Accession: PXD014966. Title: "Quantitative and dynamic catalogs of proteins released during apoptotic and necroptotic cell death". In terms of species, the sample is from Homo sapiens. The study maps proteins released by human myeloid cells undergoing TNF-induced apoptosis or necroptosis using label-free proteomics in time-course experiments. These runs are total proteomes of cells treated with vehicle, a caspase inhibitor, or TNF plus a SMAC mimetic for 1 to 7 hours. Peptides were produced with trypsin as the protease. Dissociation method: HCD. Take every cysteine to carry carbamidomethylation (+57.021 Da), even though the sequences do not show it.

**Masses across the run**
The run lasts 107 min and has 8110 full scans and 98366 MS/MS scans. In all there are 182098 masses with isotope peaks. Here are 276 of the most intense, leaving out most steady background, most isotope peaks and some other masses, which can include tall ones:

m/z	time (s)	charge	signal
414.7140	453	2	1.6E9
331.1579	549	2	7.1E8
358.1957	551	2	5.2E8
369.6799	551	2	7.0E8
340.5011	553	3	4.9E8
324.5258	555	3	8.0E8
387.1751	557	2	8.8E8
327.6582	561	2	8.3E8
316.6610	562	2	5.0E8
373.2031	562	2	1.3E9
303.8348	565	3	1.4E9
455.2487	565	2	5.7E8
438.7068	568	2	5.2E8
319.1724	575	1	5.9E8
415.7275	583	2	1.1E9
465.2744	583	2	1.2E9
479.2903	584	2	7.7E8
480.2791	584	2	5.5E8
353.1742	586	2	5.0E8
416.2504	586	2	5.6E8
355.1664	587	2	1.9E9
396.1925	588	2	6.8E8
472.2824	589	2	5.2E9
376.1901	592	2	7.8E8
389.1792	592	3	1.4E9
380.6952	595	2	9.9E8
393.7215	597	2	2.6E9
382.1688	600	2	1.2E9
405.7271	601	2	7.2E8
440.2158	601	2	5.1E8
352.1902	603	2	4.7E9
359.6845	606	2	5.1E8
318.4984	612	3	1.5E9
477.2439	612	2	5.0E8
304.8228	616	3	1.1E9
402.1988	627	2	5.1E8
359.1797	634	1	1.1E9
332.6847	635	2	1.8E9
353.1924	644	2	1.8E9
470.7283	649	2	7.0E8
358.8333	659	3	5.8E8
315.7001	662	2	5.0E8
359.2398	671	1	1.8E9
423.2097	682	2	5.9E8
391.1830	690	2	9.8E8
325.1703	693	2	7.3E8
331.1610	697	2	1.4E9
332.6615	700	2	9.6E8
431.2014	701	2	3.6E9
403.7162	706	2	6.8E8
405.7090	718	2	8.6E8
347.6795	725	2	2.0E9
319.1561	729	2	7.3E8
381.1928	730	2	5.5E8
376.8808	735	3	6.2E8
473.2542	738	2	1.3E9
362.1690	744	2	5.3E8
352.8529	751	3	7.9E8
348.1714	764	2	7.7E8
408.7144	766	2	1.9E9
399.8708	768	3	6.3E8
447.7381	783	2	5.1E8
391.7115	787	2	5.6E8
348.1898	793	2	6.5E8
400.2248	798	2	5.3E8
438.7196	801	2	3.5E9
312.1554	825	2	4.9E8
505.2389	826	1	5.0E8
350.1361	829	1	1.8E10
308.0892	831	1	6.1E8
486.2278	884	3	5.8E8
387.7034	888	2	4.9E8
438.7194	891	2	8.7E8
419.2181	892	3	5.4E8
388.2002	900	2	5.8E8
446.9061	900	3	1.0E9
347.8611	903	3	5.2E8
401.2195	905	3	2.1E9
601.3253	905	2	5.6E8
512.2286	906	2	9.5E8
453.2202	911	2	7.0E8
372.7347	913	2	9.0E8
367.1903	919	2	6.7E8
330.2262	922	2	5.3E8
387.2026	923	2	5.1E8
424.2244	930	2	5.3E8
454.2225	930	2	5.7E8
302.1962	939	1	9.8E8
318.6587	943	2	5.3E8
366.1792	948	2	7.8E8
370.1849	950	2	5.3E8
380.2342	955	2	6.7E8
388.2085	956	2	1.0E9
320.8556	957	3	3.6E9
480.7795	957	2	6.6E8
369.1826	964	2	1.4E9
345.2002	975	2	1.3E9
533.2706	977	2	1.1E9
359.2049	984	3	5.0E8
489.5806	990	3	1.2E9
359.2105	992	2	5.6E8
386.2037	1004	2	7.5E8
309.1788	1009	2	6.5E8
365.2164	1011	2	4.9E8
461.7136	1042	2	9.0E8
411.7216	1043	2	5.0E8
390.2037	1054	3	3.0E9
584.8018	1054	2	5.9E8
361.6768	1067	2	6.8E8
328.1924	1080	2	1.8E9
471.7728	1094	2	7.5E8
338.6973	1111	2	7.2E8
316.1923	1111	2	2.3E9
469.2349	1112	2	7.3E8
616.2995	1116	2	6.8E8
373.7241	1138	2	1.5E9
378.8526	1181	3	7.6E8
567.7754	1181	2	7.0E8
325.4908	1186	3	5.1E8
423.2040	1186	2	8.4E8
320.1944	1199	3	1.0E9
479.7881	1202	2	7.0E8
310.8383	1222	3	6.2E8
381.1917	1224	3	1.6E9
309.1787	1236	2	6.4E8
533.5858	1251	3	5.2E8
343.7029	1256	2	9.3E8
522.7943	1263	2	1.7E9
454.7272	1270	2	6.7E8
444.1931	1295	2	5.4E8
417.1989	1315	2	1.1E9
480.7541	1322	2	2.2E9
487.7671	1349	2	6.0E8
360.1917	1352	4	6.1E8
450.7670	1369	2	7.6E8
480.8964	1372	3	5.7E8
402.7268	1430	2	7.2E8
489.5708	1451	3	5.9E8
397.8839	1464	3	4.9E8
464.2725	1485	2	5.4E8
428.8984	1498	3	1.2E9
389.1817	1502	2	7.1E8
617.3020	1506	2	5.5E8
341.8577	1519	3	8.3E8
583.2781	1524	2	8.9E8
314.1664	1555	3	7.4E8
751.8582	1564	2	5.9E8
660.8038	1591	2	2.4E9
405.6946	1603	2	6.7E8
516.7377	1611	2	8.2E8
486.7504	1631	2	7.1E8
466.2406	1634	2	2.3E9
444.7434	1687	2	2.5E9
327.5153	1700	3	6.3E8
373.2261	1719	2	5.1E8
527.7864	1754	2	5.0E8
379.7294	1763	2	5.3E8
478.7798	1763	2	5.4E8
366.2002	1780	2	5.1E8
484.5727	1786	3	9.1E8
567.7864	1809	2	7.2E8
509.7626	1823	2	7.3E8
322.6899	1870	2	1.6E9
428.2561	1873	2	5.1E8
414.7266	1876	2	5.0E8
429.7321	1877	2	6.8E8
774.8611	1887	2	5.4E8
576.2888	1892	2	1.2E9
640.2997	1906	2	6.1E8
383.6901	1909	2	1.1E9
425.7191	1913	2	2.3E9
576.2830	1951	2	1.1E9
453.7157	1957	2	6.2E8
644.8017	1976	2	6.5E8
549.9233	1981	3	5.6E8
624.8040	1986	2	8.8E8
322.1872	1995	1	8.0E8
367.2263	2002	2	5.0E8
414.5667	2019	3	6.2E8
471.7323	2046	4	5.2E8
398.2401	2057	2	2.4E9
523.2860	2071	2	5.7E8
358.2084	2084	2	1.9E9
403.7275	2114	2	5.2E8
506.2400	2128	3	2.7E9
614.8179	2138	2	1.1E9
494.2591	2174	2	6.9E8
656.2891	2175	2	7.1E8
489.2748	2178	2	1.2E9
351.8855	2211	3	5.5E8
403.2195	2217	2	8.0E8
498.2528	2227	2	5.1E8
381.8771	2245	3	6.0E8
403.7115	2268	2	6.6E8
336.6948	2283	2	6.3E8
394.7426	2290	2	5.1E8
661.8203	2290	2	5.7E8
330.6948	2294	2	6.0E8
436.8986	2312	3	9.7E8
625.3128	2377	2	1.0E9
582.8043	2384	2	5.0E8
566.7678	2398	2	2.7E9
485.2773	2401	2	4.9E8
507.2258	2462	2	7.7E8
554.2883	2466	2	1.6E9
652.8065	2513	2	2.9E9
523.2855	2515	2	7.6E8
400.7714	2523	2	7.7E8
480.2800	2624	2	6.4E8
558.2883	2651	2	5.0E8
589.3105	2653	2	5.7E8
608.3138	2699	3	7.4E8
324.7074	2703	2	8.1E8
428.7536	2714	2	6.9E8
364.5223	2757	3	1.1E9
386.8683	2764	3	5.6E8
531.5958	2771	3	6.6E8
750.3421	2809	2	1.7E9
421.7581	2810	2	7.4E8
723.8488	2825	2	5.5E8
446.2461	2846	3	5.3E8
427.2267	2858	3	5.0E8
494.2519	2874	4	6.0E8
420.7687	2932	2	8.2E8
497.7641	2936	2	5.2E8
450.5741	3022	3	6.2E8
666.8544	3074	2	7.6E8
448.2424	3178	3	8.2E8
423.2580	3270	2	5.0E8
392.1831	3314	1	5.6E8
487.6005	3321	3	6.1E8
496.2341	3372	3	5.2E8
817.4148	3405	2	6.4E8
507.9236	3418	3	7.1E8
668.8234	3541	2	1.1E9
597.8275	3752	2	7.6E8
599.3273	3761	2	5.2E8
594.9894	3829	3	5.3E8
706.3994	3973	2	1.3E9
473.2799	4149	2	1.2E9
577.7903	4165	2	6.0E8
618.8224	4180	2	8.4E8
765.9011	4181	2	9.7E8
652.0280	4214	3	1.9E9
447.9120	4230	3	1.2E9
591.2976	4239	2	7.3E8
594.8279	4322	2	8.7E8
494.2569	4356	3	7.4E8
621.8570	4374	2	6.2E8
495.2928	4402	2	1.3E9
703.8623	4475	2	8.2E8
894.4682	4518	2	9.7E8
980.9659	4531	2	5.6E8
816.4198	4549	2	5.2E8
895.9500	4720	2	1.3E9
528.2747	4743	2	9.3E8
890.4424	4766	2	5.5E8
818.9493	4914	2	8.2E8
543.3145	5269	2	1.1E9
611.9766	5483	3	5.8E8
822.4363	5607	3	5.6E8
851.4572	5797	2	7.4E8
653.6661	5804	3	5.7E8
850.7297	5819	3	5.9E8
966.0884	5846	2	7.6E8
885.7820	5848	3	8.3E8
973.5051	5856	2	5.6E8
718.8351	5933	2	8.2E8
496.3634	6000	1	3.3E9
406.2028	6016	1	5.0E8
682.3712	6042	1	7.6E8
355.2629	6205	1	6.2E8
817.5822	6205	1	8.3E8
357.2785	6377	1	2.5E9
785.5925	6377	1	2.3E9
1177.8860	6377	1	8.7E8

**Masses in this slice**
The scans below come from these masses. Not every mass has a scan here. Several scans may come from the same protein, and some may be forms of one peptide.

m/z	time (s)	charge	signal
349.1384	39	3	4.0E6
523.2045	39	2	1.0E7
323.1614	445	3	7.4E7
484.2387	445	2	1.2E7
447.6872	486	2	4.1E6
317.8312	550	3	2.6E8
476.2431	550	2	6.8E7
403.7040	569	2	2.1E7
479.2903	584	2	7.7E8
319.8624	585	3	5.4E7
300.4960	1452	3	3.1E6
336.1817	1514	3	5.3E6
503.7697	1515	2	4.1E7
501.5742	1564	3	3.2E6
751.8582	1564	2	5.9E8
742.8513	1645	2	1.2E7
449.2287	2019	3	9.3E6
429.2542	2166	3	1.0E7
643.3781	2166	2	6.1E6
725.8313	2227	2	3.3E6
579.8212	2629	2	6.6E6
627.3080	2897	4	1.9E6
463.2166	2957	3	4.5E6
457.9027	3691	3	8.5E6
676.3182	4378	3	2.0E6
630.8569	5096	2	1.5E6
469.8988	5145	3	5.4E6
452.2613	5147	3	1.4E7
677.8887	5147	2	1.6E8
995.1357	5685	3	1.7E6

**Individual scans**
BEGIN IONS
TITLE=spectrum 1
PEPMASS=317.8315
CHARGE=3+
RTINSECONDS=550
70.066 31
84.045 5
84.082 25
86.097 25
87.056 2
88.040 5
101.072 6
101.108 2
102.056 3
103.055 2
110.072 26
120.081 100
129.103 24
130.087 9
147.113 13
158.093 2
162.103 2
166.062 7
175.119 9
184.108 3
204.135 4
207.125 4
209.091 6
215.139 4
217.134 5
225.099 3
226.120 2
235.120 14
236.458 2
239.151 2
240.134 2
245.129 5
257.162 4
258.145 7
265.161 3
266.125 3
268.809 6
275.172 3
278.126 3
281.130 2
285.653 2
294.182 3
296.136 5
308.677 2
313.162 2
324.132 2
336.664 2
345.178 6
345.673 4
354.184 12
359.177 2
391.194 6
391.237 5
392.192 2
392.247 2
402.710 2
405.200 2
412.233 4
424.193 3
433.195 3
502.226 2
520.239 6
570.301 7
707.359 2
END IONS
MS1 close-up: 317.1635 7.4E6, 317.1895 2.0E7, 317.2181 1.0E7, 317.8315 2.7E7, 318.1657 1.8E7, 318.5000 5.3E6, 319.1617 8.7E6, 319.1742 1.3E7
Peak labels:
147.113 y1
275.172 y2
412.233 y3
570.301 y5
285.653 y5++
707.359 y6
354.184 y6++
236.458 y6+++
402.710 y7++
268.809 y7+++
245.129 b2
129.103 y1-H2O
130.087 y1-NH3
257.162 y2-H2O
258.145 y2-NH3
345.178 y6-H2O++
345.673 y6-NH3++
217.134 a2
207.125 internal-PH-CO
225.099 internal-HS
235.120 internal-PH
266.125 internal-HQ
278.126 internal-HSA-H2O
296.136 internal-HSA
424.193 internal-SAHQ
433.195 internal-HSAH
70.066 immonium P
84.045 immonium Q-NH3
84.082 immonium K-NH3
101.072 immonium Q
101.108 immonium K
110.072 immonium H
120.081 immonium F
Proposed peptide: FPHSAHQK, high, 99%
Protein: Large ribosomal subunit protein eL14 (RPL14, P50914)

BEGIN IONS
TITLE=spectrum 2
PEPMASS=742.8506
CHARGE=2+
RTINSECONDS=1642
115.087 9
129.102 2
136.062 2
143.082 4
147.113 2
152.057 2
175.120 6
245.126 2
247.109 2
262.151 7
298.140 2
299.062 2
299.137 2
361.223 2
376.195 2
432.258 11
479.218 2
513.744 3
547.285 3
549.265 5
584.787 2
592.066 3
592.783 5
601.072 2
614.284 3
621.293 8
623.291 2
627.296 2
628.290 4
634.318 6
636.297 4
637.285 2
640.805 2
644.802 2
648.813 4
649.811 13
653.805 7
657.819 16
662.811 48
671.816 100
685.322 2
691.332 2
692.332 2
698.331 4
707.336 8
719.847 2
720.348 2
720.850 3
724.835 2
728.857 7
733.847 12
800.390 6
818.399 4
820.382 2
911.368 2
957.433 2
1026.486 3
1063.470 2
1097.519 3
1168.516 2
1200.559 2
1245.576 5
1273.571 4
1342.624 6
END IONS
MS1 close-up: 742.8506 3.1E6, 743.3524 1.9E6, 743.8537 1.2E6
Peak labels:
175.120 y1
262.151 y2
361.223 y3
432.258 y4
547.285 y5
634.318 y6
800.390 y8
1245.576 y13
623.291 y13++
1342.624 y14
671.816 y14++
707.336 y15++
143.082 b2
685.322 b8
245.126 y2-NH3
614.284 y13-H2O++
662.811 y14-H2O++
698.331 y15-H2O++
115.087 a2
733.847 parent-H2O++
298.140 internal-APE
Proposed peptide: AAPEASGTPS(-h2o)SDAVSR, low, 40% / AAPEASGT(-h2o)PSSDAVSR, very low, 15% / AAPEAS(-h2o)GTPSSDAVSR, very low, 15% / AAPE(-h2o)ASGTPSSDAVSR, very low, 10%
Protein: Coronin-1A (CORO1A, P31146)

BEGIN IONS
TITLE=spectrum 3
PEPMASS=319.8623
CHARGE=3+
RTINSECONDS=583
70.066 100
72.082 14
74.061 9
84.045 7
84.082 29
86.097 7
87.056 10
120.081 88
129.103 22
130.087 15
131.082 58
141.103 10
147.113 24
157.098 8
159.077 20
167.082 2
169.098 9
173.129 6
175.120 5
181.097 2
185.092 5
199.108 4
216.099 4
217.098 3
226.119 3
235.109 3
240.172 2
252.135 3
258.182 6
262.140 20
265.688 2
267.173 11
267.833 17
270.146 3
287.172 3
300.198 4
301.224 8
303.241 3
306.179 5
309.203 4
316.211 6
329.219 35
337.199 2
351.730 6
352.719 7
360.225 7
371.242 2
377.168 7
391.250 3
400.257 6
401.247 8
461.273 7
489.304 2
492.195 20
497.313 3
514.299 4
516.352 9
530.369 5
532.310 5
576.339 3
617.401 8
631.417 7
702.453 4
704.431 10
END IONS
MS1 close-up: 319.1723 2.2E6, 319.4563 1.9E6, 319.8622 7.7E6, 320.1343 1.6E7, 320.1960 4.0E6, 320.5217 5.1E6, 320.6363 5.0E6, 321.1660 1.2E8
Peak labels:
147.113 y1
74.061 y1++
360.225 y4
461.273 y5
532.310 y6
258.182 b2
329.219 b3
497.313 b5
129.103 y1-H2O
130.087 y1-NH3
514.299 y6-H2O
306.179 y7-H2O++
240.172 b2-H2O
301.224 a3
216.099 internal-TGG
252.135 internal-PAT-H2O
270.146 internal-PAT
70.066 immonium P
72.082 immonium V
84.082 immonium K-NH3
Proposed peptide: K(me3)SAPATGGVK, fairly high, 85%
Protein: Histone H3.1 (H3C1, P68431) (or a close relative)

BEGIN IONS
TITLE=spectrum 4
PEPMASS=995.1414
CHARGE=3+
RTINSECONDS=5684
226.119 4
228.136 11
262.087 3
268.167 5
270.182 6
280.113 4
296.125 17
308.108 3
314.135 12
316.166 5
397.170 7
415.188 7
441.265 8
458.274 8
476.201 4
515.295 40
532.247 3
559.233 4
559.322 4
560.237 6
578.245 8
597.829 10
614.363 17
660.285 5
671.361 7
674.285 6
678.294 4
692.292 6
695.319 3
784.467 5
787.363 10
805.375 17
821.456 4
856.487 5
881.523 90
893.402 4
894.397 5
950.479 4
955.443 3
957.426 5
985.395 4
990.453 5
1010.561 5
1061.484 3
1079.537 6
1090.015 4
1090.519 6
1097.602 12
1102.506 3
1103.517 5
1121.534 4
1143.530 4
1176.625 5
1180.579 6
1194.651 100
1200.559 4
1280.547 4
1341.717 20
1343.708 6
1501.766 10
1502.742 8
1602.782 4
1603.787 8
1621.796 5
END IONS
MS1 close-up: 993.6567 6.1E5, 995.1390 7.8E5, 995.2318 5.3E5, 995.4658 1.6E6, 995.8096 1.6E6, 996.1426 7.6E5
Peak labels:
458.274 y4
515.295 y5
614.363 y6
784.467 y8
881.523 y9
441.265 y9++
1010.561 y10
1097.602 y11
1194.651 y12
597.829 y12++
1341.717 y13
671.361 y13++
1501.766 y14
1602.782 y15
1090.015 y20++
228.136 b2
805.375 b7
1280.547 b11
1176.625 y12-H2O
787.363 b7-H2O
955.443 b9-H2O
1102.506 b10-H2O
1103.517 b10-NH3
262.087 internal-CT
268.167 internal-PGL
270.182 internal-GLV
280.113 internal-FC-CO
296.125 internal-PSE-H2O
308.108 internal-FC
314.135 internal-PSE
316.166 internal-PAF
578.245 internal-PSETY
678.294 internal-PAFCTT
1090.519 y20++ isotope
Proposed peptide: INPSETYPAFCTTCFPSEPGLVGPSVR, high, 99%
Protein: Methionine--tRNA ligase, mitochondrial (MARS2, Q96GW9)

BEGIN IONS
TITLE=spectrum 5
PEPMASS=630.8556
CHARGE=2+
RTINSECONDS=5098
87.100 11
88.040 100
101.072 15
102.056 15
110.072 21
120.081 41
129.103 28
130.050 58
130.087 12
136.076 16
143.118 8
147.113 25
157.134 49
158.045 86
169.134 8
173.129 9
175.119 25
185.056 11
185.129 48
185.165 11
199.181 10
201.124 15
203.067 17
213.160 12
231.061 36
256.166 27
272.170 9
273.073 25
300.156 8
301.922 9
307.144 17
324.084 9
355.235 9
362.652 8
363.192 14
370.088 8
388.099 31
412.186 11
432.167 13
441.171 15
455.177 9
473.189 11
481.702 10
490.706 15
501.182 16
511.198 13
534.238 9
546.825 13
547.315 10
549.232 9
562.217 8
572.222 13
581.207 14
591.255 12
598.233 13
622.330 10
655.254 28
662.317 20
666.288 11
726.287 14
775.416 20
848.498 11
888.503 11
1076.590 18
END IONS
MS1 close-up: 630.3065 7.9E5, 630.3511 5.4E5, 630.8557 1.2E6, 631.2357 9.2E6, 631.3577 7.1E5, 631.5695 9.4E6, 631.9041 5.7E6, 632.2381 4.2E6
Peak labels:
147.113 y1
363.192 y3
547.315 y5
775.416 y7
888.503 y8
1076.590 y10
185.129 b2
129.103 y1-H2O
130.087 y1-NH3
157.134 a2
88.040 immonium D
Proposed peptide: LASTLLDAITDK, high, 99%
Protein: Maestro heat-like repeat-containing protein family member 1 (MROH1, Q8NDA8)

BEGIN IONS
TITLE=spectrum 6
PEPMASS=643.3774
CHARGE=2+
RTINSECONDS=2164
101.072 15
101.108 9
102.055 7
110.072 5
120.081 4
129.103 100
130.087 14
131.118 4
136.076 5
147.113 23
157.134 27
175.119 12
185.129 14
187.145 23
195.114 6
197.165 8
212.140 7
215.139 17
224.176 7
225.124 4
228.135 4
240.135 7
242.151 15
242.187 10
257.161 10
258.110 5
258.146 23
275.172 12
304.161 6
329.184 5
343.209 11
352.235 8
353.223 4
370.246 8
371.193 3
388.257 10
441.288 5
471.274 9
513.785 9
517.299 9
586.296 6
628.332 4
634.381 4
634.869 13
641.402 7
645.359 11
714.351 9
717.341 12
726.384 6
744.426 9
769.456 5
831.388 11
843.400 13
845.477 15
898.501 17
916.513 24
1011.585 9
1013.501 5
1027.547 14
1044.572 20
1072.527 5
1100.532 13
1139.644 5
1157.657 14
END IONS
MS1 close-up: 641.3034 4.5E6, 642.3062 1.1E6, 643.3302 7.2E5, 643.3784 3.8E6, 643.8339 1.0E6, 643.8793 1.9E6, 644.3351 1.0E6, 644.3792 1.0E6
Peak labels:
147.113 y1
275.172 y2
388.257 y3
517.299 y4
645.359 y5
744.426 y6
845.477 y7
916.513 y8
1044.572 y9
1157.657 y10
242.187 b2
370.246 b3
441.288 b4
641.402 b6
769.456 b7
898.501 b8
1011.585 b9
1139.644 b10
129.103 y1-H2O
130.087 y1-NH3
257.161 y2-H2O
258.146 y2-NH3
628.332 y5-NH3
1027.547 y9-NH3
513.785 y9-H2O++
224.176 b2-H2O
352.235 b3-H2O
353.223 b3-NH3
101.108 a1
634.869 parent-NH3++
228.135 internal-VQ
242.151 internal-LQ
258.110 internal-QE
371.193 internal-QEL
101.072 immonium Q
102.055 immonium E
Proposed peptide: KLQATVQELQK, high, 99%
Protein: Coronin-1A (CORO1A, P31146)
Looks chimeric with: AISGLEQDQPAR, charge 2, m/z 642.83; its peaks: y1 175.119, b2 185.129, b4 329.184, y3 343.209, y5 586.296, y6 714.351, y7 843.400, y9 1013.501, y10 1100.532

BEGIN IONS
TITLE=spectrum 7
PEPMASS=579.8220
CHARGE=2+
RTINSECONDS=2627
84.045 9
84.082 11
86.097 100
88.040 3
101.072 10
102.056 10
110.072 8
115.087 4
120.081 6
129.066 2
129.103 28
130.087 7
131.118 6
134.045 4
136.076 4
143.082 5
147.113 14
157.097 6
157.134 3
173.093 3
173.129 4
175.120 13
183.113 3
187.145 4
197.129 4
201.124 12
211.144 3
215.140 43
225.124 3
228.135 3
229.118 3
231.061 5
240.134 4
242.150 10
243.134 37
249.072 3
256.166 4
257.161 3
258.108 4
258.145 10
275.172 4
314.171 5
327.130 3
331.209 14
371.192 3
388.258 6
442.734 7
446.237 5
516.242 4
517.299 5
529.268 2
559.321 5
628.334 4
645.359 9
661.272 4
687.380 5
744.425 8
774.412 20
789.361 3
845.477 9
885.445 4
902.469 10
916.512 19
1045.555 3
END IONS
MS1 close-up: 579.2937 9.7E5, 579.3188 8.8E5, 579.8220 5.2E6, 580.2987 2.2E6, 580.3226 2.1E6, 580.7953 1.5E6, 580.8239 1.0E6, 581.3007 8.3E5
Against scan 6, the neutral mass is about 127.11 Da lighter. The peaks in common include that scan's y1, y2, y3, y4, y5, y6, y7 and y8. Moved by the same mass: scan 6's b3 to 243.134 (b2 here), b4 to 314.171 (b3 here).
Peak labels:
147.113 y1
275.172 y2
388.258 y3
517.299 y4
645.359 y5
744.425 y6
845.477 y7
916.512 y8
1045.555 y9
243.134 b2
314.171 b3
129.103 y1-H2O
130.087 y1-NH3
257.161 y2-H2O
258.145 y2-NH3
628.334 y5-NH3
225.124 b2-H2O
215.140 a2
173.093 internal-AT
173.129 internal-TV-CO
183.113 internal-TV-H2O
201.124 internal-TV
228.135 internal-VQ
242.150 internal-LQ
258.108 internal-QE
371.192 internal-QEL
84.045 immonium E-H2O
84.082 immonium K-NH3
86.097 immonium L/I
101.072 immonium Q
102.056 immonium E
Proposed peptide: LQ(deam)ATVQELQK, high, 99%
Protein: Coronin-1A (CORO1A, P31146)

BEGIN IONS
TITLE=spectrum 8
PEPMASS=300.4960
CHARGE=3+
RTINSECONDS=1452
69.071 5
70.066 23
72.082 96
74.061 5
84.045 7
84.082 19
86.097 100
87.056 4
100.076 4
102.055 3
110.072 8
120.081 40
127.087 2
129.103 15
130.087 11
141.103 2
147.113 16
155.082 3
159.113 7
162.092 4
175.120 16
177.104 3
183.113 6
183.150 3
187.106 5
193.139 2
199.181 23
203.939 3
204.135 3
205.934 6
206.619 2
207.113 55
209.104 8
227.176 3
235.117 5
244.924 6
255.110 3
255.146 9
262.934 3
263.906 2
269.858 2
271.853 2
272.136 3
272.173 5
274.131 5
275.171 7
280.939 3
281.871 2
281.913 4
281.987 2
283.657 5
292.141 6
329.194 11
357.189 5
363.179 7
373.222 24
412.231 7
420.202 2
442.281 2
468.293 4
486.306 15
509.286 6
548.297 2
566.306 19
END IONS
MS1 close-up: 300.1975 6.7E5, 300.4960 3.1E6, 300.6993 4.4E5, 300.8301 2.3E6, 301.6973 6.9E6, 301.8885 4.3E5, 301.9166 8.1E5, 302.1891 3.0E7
Peak labels:
147.113 y1
74.061 y1++
204.135 y2
275.171 y3
412.231 y4
206.619 y4++
509.286 y5
255.146 y5++
566.306 y6
283.657 y6++
357.189 y7++
187.106 b2
129.103 y1-H2O
130.087 y1-NH3
159.113 a2
292.141 internal-GPH
363.179 internal-GPHA
70.066 immonium P
72.082 immonium V
84.082 immonium K-NH3
110.072 immonium H
120.081 immonium F
Proposed peptide: VSFGPHAGK, high, 99%
Protein: Large ribosomal subunit protein eL14 (RPL14, P50914)

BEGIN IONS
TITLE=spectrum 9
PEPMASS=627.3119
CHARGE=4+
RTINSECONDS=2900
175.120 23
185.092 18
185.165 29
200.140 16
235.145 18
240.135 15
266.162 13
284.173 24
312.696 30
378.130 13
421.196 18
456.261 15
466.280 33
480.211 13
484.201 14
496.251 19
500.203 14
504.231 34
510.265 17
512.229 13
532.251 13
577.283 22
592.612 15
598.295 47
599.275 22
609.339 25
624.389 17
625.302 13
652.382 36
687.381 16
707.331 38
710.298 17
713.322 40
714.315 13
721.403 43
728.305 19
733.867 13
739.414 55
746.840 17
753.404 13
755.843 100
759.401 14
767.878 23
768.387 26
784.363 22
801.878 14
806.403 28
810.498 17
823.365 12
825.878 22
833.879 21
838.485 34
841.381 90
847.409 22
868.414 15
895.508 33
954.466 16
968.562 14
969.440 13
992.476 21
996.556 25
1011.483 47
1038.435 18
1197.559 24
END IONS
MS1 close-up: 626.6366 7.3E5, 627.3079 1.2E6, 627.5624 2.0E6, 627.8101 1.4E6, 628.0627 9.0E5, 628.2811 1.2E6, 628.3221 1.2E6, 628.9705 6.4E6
Peak labels:
284.173 y2
598.295 y5
713.322 y6
784.363 y7
841.381 y8
421.196 y8++
954.466 y9
1011.483 y10
1197.559 y12
599.275 y12++
755.843 y15++
504.231 y15+++
456.261 b4
652.382 b6
739.414 b7
838.485 b8
895.508 b9
996.556 b10
266.162 y2-H2O
823.365 y8-H2O
746.840 y15-H2O++
825.878 y17-H2O++
721.403 b7-H2O
767.878 b16-H2O++
624.389 a6
968.562 a10
185.092 internal-PS
500.203 internal-PSEGE
Proposed peptide: GIREPVSVGTPSEGEGLGADGQEHK, high, 99%
Protein: SURP and G-patch domain-containing protein 2 (SUGP2, Q8IX01)

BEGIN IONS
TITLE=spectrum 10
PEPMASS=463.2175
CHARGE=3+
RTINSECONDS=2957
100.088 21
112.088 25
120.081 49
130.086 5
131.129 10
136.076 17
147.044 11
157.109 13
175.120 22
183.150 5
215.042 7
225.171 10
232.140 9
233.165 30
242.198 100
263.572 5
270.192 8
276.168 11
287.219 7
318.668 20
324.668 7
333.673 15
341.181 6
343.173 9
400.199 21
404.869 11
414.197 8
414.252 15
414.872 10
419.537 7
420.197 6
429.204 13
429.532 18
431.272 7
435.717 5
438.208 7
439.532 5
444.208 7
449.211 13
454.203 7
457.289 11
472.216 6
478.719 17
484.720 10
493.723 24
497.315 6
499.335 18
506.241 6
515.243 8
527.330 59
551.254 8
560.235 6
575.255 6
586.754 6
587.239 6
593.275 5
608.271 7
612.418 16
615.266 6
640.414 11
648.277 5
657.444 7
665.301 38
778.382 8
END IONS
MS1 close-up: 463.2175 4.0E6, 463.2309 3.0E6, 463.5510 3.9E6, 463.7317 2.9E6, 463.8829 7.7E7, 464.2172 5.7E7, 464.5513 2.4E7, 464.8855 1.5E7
Peak labels: nothing assigned
Proposed peptide: not identified

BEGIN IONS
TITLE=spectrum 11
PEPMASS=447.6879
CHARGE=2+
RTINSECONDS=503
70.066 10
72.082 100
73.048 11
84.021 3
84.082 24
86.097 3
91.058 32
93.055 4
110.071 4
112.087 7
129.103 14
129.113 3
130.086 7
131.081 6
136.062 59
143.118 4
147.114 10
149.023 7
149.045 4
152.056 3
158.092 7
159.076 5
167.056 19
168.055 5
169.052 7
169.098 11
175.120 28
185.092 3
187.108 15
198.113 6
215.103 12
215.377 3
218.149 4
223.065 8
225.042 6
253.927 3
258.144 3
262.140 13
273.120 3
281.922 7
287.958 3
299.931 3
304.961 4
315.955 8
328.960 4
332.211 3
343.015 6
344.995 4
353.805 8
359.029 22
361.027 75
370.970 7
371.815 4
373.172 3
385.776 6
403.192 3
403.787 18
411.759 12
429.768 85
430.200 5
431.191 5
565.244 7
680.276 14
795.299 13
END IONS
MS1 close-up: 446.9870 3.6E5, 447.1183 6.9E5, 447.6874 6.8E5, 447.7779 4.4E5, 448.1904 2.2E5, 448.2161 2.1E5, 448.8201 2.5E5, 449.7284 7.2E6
Peak labels:
147.114 y1
262.140 y2
565.244 y5
680.276 y6
795.299 y7
215.103 b2
129.103 y1-H2O
130.086 y1-NH3
373.172 y3-H2O
187.108 a2
72.082 immonium V
84.082 immonium K-NH3
Proposed peptide: VDDSSEDK, high, 99%
Protein: Alanine--tRNA ligase, cytoplasmic (AARS1, P49588)

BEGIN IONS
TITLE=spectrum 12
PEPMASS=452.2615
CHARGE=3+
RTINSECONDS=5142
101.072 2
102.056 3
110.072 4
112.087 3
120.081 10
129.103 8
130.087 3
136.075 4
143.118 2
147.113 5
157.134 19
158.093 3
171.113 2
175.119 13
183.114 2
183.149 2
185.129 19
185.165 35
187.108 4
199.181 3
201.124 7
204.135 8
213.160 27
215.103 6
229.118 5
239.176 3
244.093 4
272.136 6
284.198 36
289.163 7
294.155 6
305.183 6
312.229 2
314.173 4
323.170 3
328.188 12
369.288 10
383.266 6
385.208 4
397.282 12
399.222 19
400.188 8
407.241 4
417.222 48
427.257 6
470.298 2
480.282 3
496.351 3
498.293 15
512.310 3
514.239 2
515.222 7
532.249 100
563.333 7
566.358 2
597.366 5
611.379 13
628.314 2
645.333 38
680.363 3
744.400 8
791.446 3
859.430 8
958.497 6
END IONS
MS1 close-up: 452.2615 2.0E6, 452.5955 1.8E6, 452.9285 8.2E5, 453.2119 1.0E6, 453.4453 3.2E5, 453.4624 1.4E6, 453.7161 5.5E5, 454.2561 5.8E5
Peak labels:
175.119 y1
289.163 y2
417.222 y3
532.249 y4
645.333 y5
323.170 y5++
744.400 y6
859.430 y7
958.497 y8
213.160 b2
284.198 b3
397.282 b4
496.351 b5
611.379 b6
158.093 y1-NH3
272.136 y2-NH3
514.239 y4-H2O
515.222 y4-NH3
185.165 a2
369.288 a4
143.118 internal-VA-CO
157.134 internal-AI-CO
171.113 internal-VA
185.129 internal-AI
187.108 internal-VD-CO
201.124 internal-ID-CO
215.103 internal-VD
229.118 internal-ID
244.093 internal-DQ
314.173 internal-VDV
328.188 internal-IVD
383.266 internal-VAIV
399.222 internal-AIVD
427.257 internal-IVDV
101.072 immonium Q
112.087 immonium R-NH3
Proposed peptide: LVAIVDVIDQNR, high, 99%
Protein: Large ribosomal subunit protein eL14 (RPL14, P50914)

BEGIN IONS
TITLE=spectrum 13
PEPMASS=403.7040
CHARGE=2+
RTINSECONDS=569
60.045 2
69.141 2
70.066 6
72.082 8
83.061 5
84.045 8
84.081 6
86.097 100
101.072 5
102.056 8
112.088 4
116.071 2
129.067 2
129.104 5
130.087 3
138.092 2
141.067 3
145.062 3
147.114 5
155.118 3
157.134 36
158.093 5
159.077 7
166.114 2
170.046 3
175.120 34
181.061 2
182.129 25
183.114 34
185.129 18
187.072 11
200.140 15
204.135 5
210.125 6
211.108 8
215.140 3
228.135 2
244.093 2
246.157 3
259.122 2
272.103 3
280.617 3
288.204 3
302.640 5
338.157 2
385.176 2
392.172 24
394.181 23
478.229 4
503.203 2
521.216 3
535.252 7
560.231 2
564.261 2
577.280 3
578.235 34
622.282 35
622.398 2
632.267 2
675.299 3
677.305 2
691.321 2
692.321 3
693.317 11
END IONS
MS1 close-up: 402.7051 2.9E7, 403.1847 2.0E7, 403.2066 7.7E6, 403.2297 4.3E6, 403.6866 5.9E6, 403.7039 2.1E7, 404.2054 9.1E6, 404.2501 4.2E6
Peak labels:
175.120 y1
478.229 y4
535.252 y5
622.282 y6
693.317 y7
185.129 b2
158.093 y1-NH3
259.122 y5-H2O++
302.640 y6-H2O++
675.299 y7-H2O
338.157 y7-H2O++
157.134 a2
141.067 internal-AS-H2O
145.062 internal-SG
159.077 internal-AS
60.045 immonium S
86.097 immonium L/I
112.088 immonium R-NH3
Proposed peptide: LASGSTDR, high, 99%
Protein: Ribosome biogenesis protein WDR12 (WDR12, Q9GZL7)
Looks chimeric with: QVGEGCR, charge 2, m/z 403.19; its peaks: b2 228.135, y3 392.172, y4 521.216, y5 578.235, y6 677.305

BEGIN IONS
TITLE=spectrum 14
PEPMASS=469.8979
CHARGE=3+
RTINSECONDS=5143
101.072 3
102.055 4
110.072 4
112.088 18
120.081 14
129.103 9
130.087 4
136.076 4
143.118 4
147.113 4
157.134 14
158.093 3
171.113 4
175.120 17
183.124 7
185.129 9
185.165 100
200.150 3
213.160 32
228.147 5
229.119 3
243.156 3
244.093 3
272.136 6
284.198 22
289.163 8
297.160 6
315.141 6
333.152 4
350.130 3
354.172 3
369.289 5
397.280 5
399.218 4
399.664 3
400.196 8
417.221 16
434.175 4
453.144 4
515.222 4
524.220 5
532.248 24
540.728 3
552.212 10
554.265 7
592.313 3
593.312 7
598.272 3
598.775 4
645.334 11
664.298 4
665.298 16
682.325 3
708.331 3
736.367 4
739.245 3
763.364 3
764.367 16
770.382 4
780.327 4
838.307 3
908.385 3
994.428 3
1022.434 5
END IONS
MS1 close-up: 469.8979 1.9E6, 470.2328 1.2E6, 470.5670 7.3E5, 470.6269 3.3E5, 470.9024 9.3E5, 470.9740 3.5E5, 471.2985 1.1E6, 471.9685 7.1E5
Against scan 12, this peptide measures about 52.91 Da heavier. The peaks in common include that scan's b2, b3, b4, y1, y2, y3, y4 and y5.
Peak labels:
175.120 y1
289.163 y2
417.221 y3
532.248 y4
645.334 y5
598.272 y10++
213.160 b2
284.198 b3
397.280 b4
763.364 b7
158.093 y1-NH3
272.136 y2-NH3
400.196 y3-NH3
515.222 y4-NH3
185.165 a2
369.289 a4
143.118 internal-VA-CO
157.134 internal-AI-CO
171.113 internal-VA
185.129 internal-AI
229.119 internal-ID
244.093 internal-DQ
101.072 immonium Q
112.088 immonium R-NH3
598.775 y10++ isotope
Proposed peptide: LVAIVDVIDQNR, carrying an iron(III) ion in place of three protons (+52.911 Da) at an undetermined site, fairly high, 90%
Protein: Large ribosomal subunit protein eL14 (RPL14, P50914)

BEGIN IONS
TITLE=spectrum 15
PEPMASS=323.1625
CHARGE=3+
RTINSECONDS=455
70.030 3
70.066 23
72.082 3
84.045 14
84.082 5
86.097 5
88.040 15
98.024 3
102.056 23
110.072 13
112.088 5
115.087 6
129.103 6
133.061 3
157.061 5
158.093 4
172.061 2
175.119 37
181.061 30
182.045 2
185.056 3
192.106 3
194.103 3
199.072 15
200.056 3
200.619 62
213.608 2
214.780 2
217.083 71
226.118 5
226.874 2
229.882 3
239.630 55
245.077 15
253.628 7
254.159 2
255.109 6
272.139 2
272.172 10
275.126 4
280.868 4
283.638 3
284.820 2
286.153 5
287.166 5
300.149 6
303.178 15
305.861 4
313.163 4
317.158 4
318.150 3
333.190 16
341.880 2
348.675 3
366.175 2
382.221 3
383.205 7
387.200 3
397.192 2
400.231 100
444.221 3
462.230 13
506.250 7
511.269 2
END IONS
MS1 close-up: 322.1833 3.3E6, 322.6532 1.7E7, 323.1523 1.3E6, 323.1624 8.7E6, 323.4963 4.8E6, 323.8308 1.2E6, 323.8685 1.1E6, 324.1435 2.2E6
Peak labels:
175.119 y1
333.190 y3
462.230 y4
300.149 y5++
348.675 y6++
284.820 y7+++
272.139 b2
506.250 b4
253.628 b4++
318.150 b5++
158.093 y1-NH3
444.221 y4-H2O
255.109 b2-NH3
88.040 a1
317.158 parent-H2O+++
70.066 immonium P
84.045 immonium E-H2O
102.056 immonium E
110.072 immonium H
112.088 immonium R-NH3
Proposed peptide: DRPHEGTR, high, 99%
Protein: Coronin-1A (CORO1A, P31146)

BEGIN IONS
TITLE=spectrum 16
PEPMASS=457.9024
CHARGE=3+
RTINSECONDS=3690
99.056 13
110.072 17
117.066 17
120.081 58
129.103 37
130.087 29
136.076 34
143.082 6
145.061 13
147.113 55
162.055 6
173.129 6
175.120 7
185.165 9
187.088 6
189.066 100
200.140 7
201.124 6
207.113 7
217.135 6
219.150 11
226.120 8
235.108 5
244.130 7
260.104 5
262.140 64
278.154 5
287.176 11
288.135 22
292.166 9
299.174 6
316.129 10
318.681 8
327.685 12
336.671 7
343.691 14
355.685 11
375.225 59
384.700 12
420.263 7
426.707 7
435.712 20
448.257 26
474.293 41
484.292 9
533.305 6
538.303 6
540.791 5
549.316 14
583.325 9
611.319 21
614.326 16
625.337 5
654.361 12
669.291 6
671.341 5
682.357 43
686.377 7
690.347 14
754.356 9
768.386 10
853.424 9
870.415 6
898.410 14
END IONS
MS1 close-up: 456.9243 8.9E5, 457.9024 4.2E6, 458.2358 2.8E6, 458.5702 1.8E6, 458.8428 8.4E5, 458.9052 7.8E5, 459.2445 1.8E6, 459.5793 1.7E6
Peak labels:
175.120 y1
686.377 y6
343.691 y6++
614.326 y12++
145.061 b2
669.291 b8-NH3
117.066 a2
Proposed peptide: GSPNTASAEATLPR, very low, 30%
Protein: Integrator complex assembly factor BRAT1 (BRAT1, Q6PJG6), if the peptide is right

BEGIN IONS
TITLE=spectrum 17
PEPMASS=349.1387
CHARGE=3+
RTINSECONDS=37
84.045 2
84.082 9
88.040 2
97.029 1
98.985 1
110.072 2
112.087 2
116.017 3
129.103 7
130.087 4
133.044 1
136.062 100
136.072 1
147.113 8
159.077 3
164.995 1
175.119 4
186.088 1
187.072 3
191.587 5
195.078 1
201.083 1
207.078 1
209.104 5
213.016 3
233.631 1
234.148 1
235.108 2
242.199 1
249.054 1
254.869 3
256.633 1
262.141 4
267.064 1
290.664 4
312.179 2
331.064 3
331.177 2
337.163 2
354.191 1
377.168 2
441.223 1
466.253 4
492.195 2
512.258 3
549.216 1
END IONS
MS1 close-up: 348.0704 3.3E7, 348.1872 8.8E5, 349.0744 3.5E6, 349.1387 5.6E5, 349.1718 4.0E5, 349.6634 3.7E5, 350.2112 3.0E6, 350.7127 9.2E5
Peak labels:
147.113 y1
262.141 y2
377.168 y3
492.195 y4
549.216 y5
209.104 b2
337.163 b3
129.103 y1-H2O
130.087 y1-NH3
84.045 immonium Q-NH3
84.082 immonium K-NH3
88.040 immonium D
110.072 immonium H
133.044 immonium C(cam)
Proposed peptide: AHQCGDDDK, fairly high, 90%
Protein: Telomerase RNA component interacting RNase (TRIR, Q9BQ61)

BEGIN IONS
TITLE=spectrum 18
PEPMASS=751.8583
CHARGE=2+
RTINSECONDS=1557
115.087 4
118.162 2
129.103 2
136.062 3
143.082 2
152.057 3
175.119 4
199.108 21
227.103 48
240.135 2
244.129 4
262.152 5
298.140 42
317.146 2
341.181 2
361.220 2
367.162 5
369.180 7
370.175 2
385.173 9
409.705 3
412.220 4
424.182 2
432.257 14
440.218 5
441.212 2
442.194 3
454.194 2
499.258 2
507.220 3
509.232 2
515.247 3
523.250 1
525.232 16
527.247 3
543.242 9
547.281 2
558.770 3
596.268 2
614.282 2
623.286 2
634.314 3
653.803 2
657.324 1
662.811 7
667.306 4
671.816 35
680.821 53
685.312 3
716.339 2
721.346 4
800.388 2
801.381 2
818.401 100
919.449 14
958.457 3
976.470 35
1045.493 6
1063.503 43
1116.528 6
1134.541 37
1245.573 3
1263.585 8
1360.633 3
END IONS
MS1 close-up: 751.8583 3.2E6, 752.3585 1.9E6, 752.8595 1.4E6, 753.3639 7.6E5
Peak labels:
175.119 y1
262.152 y2
361.220 y3
432.257 y4
547.281 y5
634.314 y6
721.346 y7
818.401 y8
409.705 y8++
919.449 y9
976.470 y10
1063.503 y11
1134.541 y12
1263.585 y13
1360.633 y14
680.821 y14++
716.339 y15++
143.082 b2
240.135 b3
369.180 b4
440.218 b5
527.247 b6
685.312 b8
800.388 y8-H2O
801.381 y8-NH3
958.457 y10-H2O
1045.493 y11-H2O
523.250 y11-H2O++
1116.528 y12-H2O
558.770 y12-H2O++
1245.573 y13-H2O
623.286 y13-H2O++
671.816 y14-H2O++
509.232 b6-H2O
667.306 b8-H2O
115.087 a2
341.181 a4
412.220 a5
657.324 a8
199.108 internal-TP
227.103 internal-PE
298.140 internal-APE
317.146 internal-ASGT
385.173 internal-PEAS
442.194 internal-PEASG
543.242 internal-PEASGT
Proposed peptide: AAPEASGTPSSDAVSR, high, 99%
Protein: Coronin-1A (CORO1A, P31146)

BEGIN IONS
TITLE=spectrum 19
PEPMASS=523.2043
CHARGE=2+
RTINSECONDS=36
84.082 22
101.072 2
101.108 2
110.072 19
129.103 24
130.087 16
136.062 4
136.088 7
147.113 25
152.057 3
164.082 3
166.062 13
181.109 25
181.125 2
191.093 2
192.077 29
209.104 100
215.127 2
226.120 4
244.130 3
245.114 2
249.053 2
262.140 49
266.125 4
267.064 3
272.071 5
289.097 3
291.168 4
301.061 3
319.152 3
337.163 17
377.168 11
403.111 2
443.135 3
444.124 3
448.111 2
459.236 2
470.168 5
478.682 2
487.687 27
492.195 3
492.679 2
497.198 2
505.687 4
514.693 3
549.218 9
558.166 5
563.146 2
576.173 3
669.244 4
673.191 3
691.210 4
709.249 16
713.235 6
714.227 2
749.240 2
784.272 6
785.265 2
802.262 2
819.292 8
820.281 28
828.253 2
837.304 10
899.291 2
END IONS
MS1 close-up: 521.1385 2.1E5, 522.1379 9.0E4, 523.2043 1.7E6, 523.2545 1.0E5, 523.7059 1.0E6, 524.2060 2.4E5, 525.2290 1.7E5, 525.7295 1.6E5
The same neutral mass as scan 17, in a different charge state and at about the same time. Recurring here: that scan's b2, b3, y1, y2, y3, y4 and y5.
Peak labels:
147.113 y1
262.140 y2
377.168 y3
492.195 y4
549.218 y5
709.249 y6
837.304 y7
487.687 y8++
209.104 b2
337.163 b3
497.198 b4
669.244 b6
784.272 b7
899.291 b8
129.103 y1-H2O
130.087 y1-NH3
244.130 y2-H2O
245.114 y2-NH3
819.292 y7-H2O
820.281 y7-NH3
478.682 y8-H2O++
191.093 b2-H2O
319.152 b3-H2O
181.109 a2
514.693 parent-NH3++
266.125 internal-HQ
289.097 internal-QC
403.111 internal-GDDD
448.111 internal-CGDD
84.082 immonium K-NH3
101.072 immonium Q
101.108 immonium K
110.072 immonium H
Proposed peptide: AHQCGDDDK, high, 99%
Protein: Telomerase RNA component interacting RNase (TRIR, Q9BQ61)

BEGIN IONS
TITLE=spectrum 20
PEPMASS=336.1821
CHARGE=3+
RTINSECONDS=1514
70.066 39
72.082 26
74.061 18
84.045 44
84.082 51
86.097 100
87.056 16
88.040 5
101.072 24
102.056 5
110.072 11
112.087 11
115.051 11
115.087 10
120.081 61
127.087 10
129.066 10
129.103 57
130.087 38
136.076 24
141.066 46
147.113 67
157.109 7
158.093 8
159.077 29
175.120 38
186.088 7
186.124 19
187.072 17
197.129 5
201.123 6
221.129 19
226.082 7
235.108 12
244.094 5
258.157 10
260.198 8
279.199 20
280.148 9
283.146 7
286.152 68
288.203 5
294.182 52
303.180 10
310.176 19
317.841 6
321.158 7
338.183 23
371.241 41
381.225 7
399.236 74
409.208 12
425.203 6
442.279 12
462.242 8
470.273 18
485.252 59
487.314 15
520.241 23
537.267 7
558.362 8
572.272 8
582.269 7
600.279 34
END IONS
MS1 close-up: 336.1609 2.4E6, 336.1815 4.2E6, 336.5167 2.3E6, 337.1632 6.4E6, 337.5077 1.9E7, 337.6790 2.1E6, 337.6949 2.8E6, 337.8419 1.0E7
Peak labels:
147.113 y1
74.061 y1++
294.182 y2
409.208 y3
537.267 y4
286.152 b2
399.236 b3
470.273 b4
129.103 y1-H2O
130.087 y1-NH3
520.241 y4-NH3
381.225 b3-H2O
258.157 a2
371.241 a3
442.279 a4
244.094 internal-QD
84.045 immonium E-H2O
84.082 immonium K-NH3
86.097 immonium L/I
88.040 immonium D
101.072 immonium Q
102.056 immonium E
112.087 immonium R-NH3
120.081 immonium F
Proposed peptide: REIAQDFK, high, 99%
Protein: Histone H3.1 (H3C1, P68431) (or a close relative)

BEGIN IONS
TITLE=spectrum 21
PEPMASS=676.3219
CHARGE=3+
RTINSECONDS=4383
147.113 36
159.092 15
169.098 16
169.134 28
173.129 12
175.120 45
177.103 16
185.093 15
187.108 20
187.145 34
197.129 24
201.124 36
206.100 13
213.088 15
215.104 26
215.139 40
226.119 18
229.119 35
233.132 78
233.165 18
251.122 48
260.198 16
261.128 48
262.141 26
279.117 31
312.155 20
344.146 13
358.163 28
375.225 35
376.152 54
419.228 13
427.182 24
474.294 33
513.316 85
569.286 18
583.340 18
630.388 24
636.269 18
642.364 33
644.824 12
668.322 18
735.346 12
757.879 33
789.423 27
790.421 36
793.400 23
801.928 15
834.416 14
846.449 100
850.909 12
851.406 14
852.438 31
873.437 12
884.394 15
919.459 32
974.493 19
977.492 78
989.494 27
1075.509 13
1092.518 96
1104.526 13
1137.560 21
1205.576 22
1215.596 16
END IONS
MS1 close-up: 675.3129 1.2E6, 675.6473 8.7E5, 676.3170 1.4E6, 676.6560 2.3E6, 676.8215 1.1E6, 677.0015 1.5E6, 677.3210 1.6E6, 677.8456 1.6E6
Peak labels:
147.113 y1
262.141 y2
375.225 y3
474.294 y4
630.388 y6
790.421 y7
919.459 y8
1104.526 y10
1205.576 y11
279.117 b2
636.269 b5
735.346 b6
251.122 a2
Proposed peptide: MFVEEVSTGQECGVVLDK, high, 99%
Protein: Alanine--tRNA ligase, cytoplasmic (AARS1, P49588)

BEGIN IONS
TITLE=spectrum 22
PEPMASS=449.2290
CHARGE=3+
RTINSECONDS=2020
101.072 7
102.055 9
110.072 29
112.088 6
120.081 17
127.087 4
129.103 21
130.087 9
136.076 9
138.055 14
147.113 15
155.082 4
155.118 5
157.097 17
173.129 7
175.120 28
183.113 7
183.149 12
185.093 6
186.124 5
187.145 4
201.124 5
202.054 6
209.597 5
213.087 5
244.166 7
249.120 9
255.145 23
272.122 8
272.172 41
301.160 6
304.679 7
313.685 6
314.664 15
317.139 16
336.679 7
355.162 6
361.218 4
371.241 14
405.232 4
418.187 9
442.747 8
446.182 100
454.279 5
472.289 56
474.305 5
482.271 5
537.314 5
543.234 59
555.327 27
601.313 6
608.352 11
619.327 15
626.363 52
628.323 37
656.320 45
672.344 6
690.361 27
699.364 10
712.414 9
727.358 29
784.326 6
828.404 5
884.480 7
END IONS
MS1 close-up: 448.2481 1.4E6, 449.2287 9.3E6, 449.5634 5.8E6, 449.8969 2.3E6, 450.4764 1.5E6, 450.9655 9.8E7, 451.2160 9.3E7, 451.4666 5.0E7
Peak labels:
175.120 y1
272.172 y2
371.241 y3
186.124 y3++
472.289 y4
619.327 y5
690.361 y6
317.139 b2
446.182 b3
543.234 b4
272.122 b4++
656.320 b5
727.358 b6
255.145 y2-NH3
454.279 y4-H2O
555.327 y5-CH4SO
601.313 y5-H2O
301.160 y5-H2O++
626.363 y6-CH4SO
672.344 y6-H2O
336.679 y6-H2O++
418.187 a3
628.323 a5
699.364 a6
173.129 internal-TV-CO
183.113 internal-TV-H2O
201.124 internal-TV
102.055 immonium E
112.088 immonium R-NH3
Proposed peptide: RCEPIAM(ox)TVPR, high, 99%
Protein: Coronin-1A (CORO1A, P31146)

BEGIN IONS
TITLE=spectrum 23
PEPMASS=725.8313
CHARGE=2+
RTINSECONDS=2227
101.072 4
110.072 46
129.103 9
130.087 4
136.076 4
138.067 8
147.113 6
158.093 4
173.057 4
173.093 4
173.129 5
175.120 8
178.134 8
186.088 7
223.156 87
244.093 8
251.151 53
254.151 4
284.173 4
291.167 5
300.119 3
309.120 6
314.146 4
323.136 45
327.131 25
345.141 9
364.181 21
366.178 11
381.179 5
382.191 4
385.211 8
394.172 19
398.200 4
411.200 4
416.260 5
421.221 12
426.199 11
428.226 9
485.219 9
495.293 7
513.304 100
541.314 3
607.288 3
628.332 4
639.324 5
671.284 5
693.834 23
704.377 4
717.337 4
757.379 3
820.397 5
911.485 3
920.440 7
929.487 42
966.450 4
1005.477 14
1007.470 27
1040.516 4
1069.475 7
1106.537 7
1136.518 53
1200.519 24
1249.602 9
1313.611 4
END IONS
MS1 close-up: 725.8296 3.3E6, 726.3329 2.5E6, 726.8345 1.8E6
Peak labels:
175.120 y1
485.219 y3
671.284 y5
1069.475 y9
1200.519 y10
1313.611 y11
251.151 b2
382.191 b3
966.450 b9
158.093 y1-NH3
421.221 y3-CH4SO
607.288 y5-CH4SO
820.397 y7-CH4SO
1005.477 y9-CH4SO
1136.518 y10-CH4SO
1249.602 y11-CH4SO
364.181 b3-H2O
223.156 a2
693.834 parent-CH4SO++
101.072 immonium Q
110.072 immonium H
136.076 immonium Y
Proposed peptide: HIMGQNVADYM(ox)R, high, 99%
Protein: Large ribosomal subunit protein uL18 (RPL5, P46777)

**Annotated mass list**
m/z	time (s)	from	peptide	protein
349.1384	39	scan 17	AHQCGDDDK	TRIR
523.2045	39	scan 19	AHQCGDDDK	TRIR
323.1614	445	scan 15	DRPHEGTR	CORO1A
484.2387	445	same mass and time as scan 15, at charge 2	DRPHEGTR	CORO1A
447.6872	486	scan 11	VDDSSEDK	AARS1
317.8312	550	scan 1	FPHSAHQK	RPL14
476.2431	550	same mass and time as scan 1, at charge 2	FPHSAHQK	RPL14
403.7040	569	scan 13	LASGSTDR	WDR12
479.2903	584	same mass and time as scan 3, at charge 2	K(me3)SAPATGGVK	H3C1 (or a close relative)
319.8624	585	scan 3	K(me3)SAPATGGVK	H3C1 (or a close relative)
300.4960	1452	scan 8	VSFGPHAGK	RPL14
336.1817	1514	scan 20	REIAQDFK	H3C1 (or a close relative)
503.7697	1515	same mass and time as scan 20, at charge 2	REIAQDFK	H3C1 (or a close relative)
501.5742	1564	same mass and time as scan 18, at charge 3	AAPEASGTPSSDAVSR	CORO1A
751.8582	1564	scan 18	AAPEASGTPSSDAVSR	CORO1A
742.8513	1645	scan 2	AAPEASGTPS(-h2o)SDAVSR (site uncertain)	CORO1A
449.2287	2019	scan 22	RCEPIAM(ox)TVPR	CORO1A
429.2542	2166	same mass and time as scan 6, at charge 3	KLQATVQELQK	CORO1A
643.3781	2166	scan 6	KLQATVQELQK	CORO1A
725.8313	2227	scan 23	HIMGQNVADYM(ox)R	RPL5
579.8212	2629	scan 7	LQ(deam)ATVQELQK	CORO1A
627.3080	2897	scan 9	GIREPVSVGTPSEGEGLGADGQEHK	SUGP2
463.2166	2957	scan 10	unknown	-
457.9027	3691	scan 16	GSPNTASAEATLPR (only a guess)	BRAT1, if the peptide is right
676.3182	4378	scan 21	MFVEEVSTGQECGVVLDK	AARS1
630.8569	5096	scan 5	LASTLLDAITDK	MROH1
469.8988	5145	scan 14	LVAIVDVIDQNR plus an iron(III) ion in place of three protons (+52.911 Da), site not determined	RPL14
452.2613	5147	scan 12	LVAIVDVIDQNR	RPL14
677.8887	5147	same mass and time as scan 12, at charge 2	LVAIVDVIDQNR	RPL14
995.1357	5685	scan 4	INPSETYPAFCTTCFPSEPGLVGPSVR	MARS2

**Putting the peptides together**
- Scans 1, 8, 12 and 14: 3 peptides of Large ribosomal subunit protein eL14 (RPL14, P50914). These scans cover residues 15-35 and 64-71 of its 215 residues.
- Scans 2, 6, 7, 15, 18 and 22: 5 peptides of Coronin-1A (CORO1A, P31146). These scans cover residues 215-222, 344-354, 417-432 and 439-449 of its 461 residues.
- Scans 3 and 20: 2 peptides of Histone H3.1 (H3C1, P68431). These scans cover residues 28-37 and 73-80 of its 136 residues. Each could also come from a close relative.
- Scans 11 and 21: 2 peptides of Alanine--tRNA ligase, cytoplasmic (AARS1, P49588). These scans cover residues 514-531 and 551-558 of its 968 residues.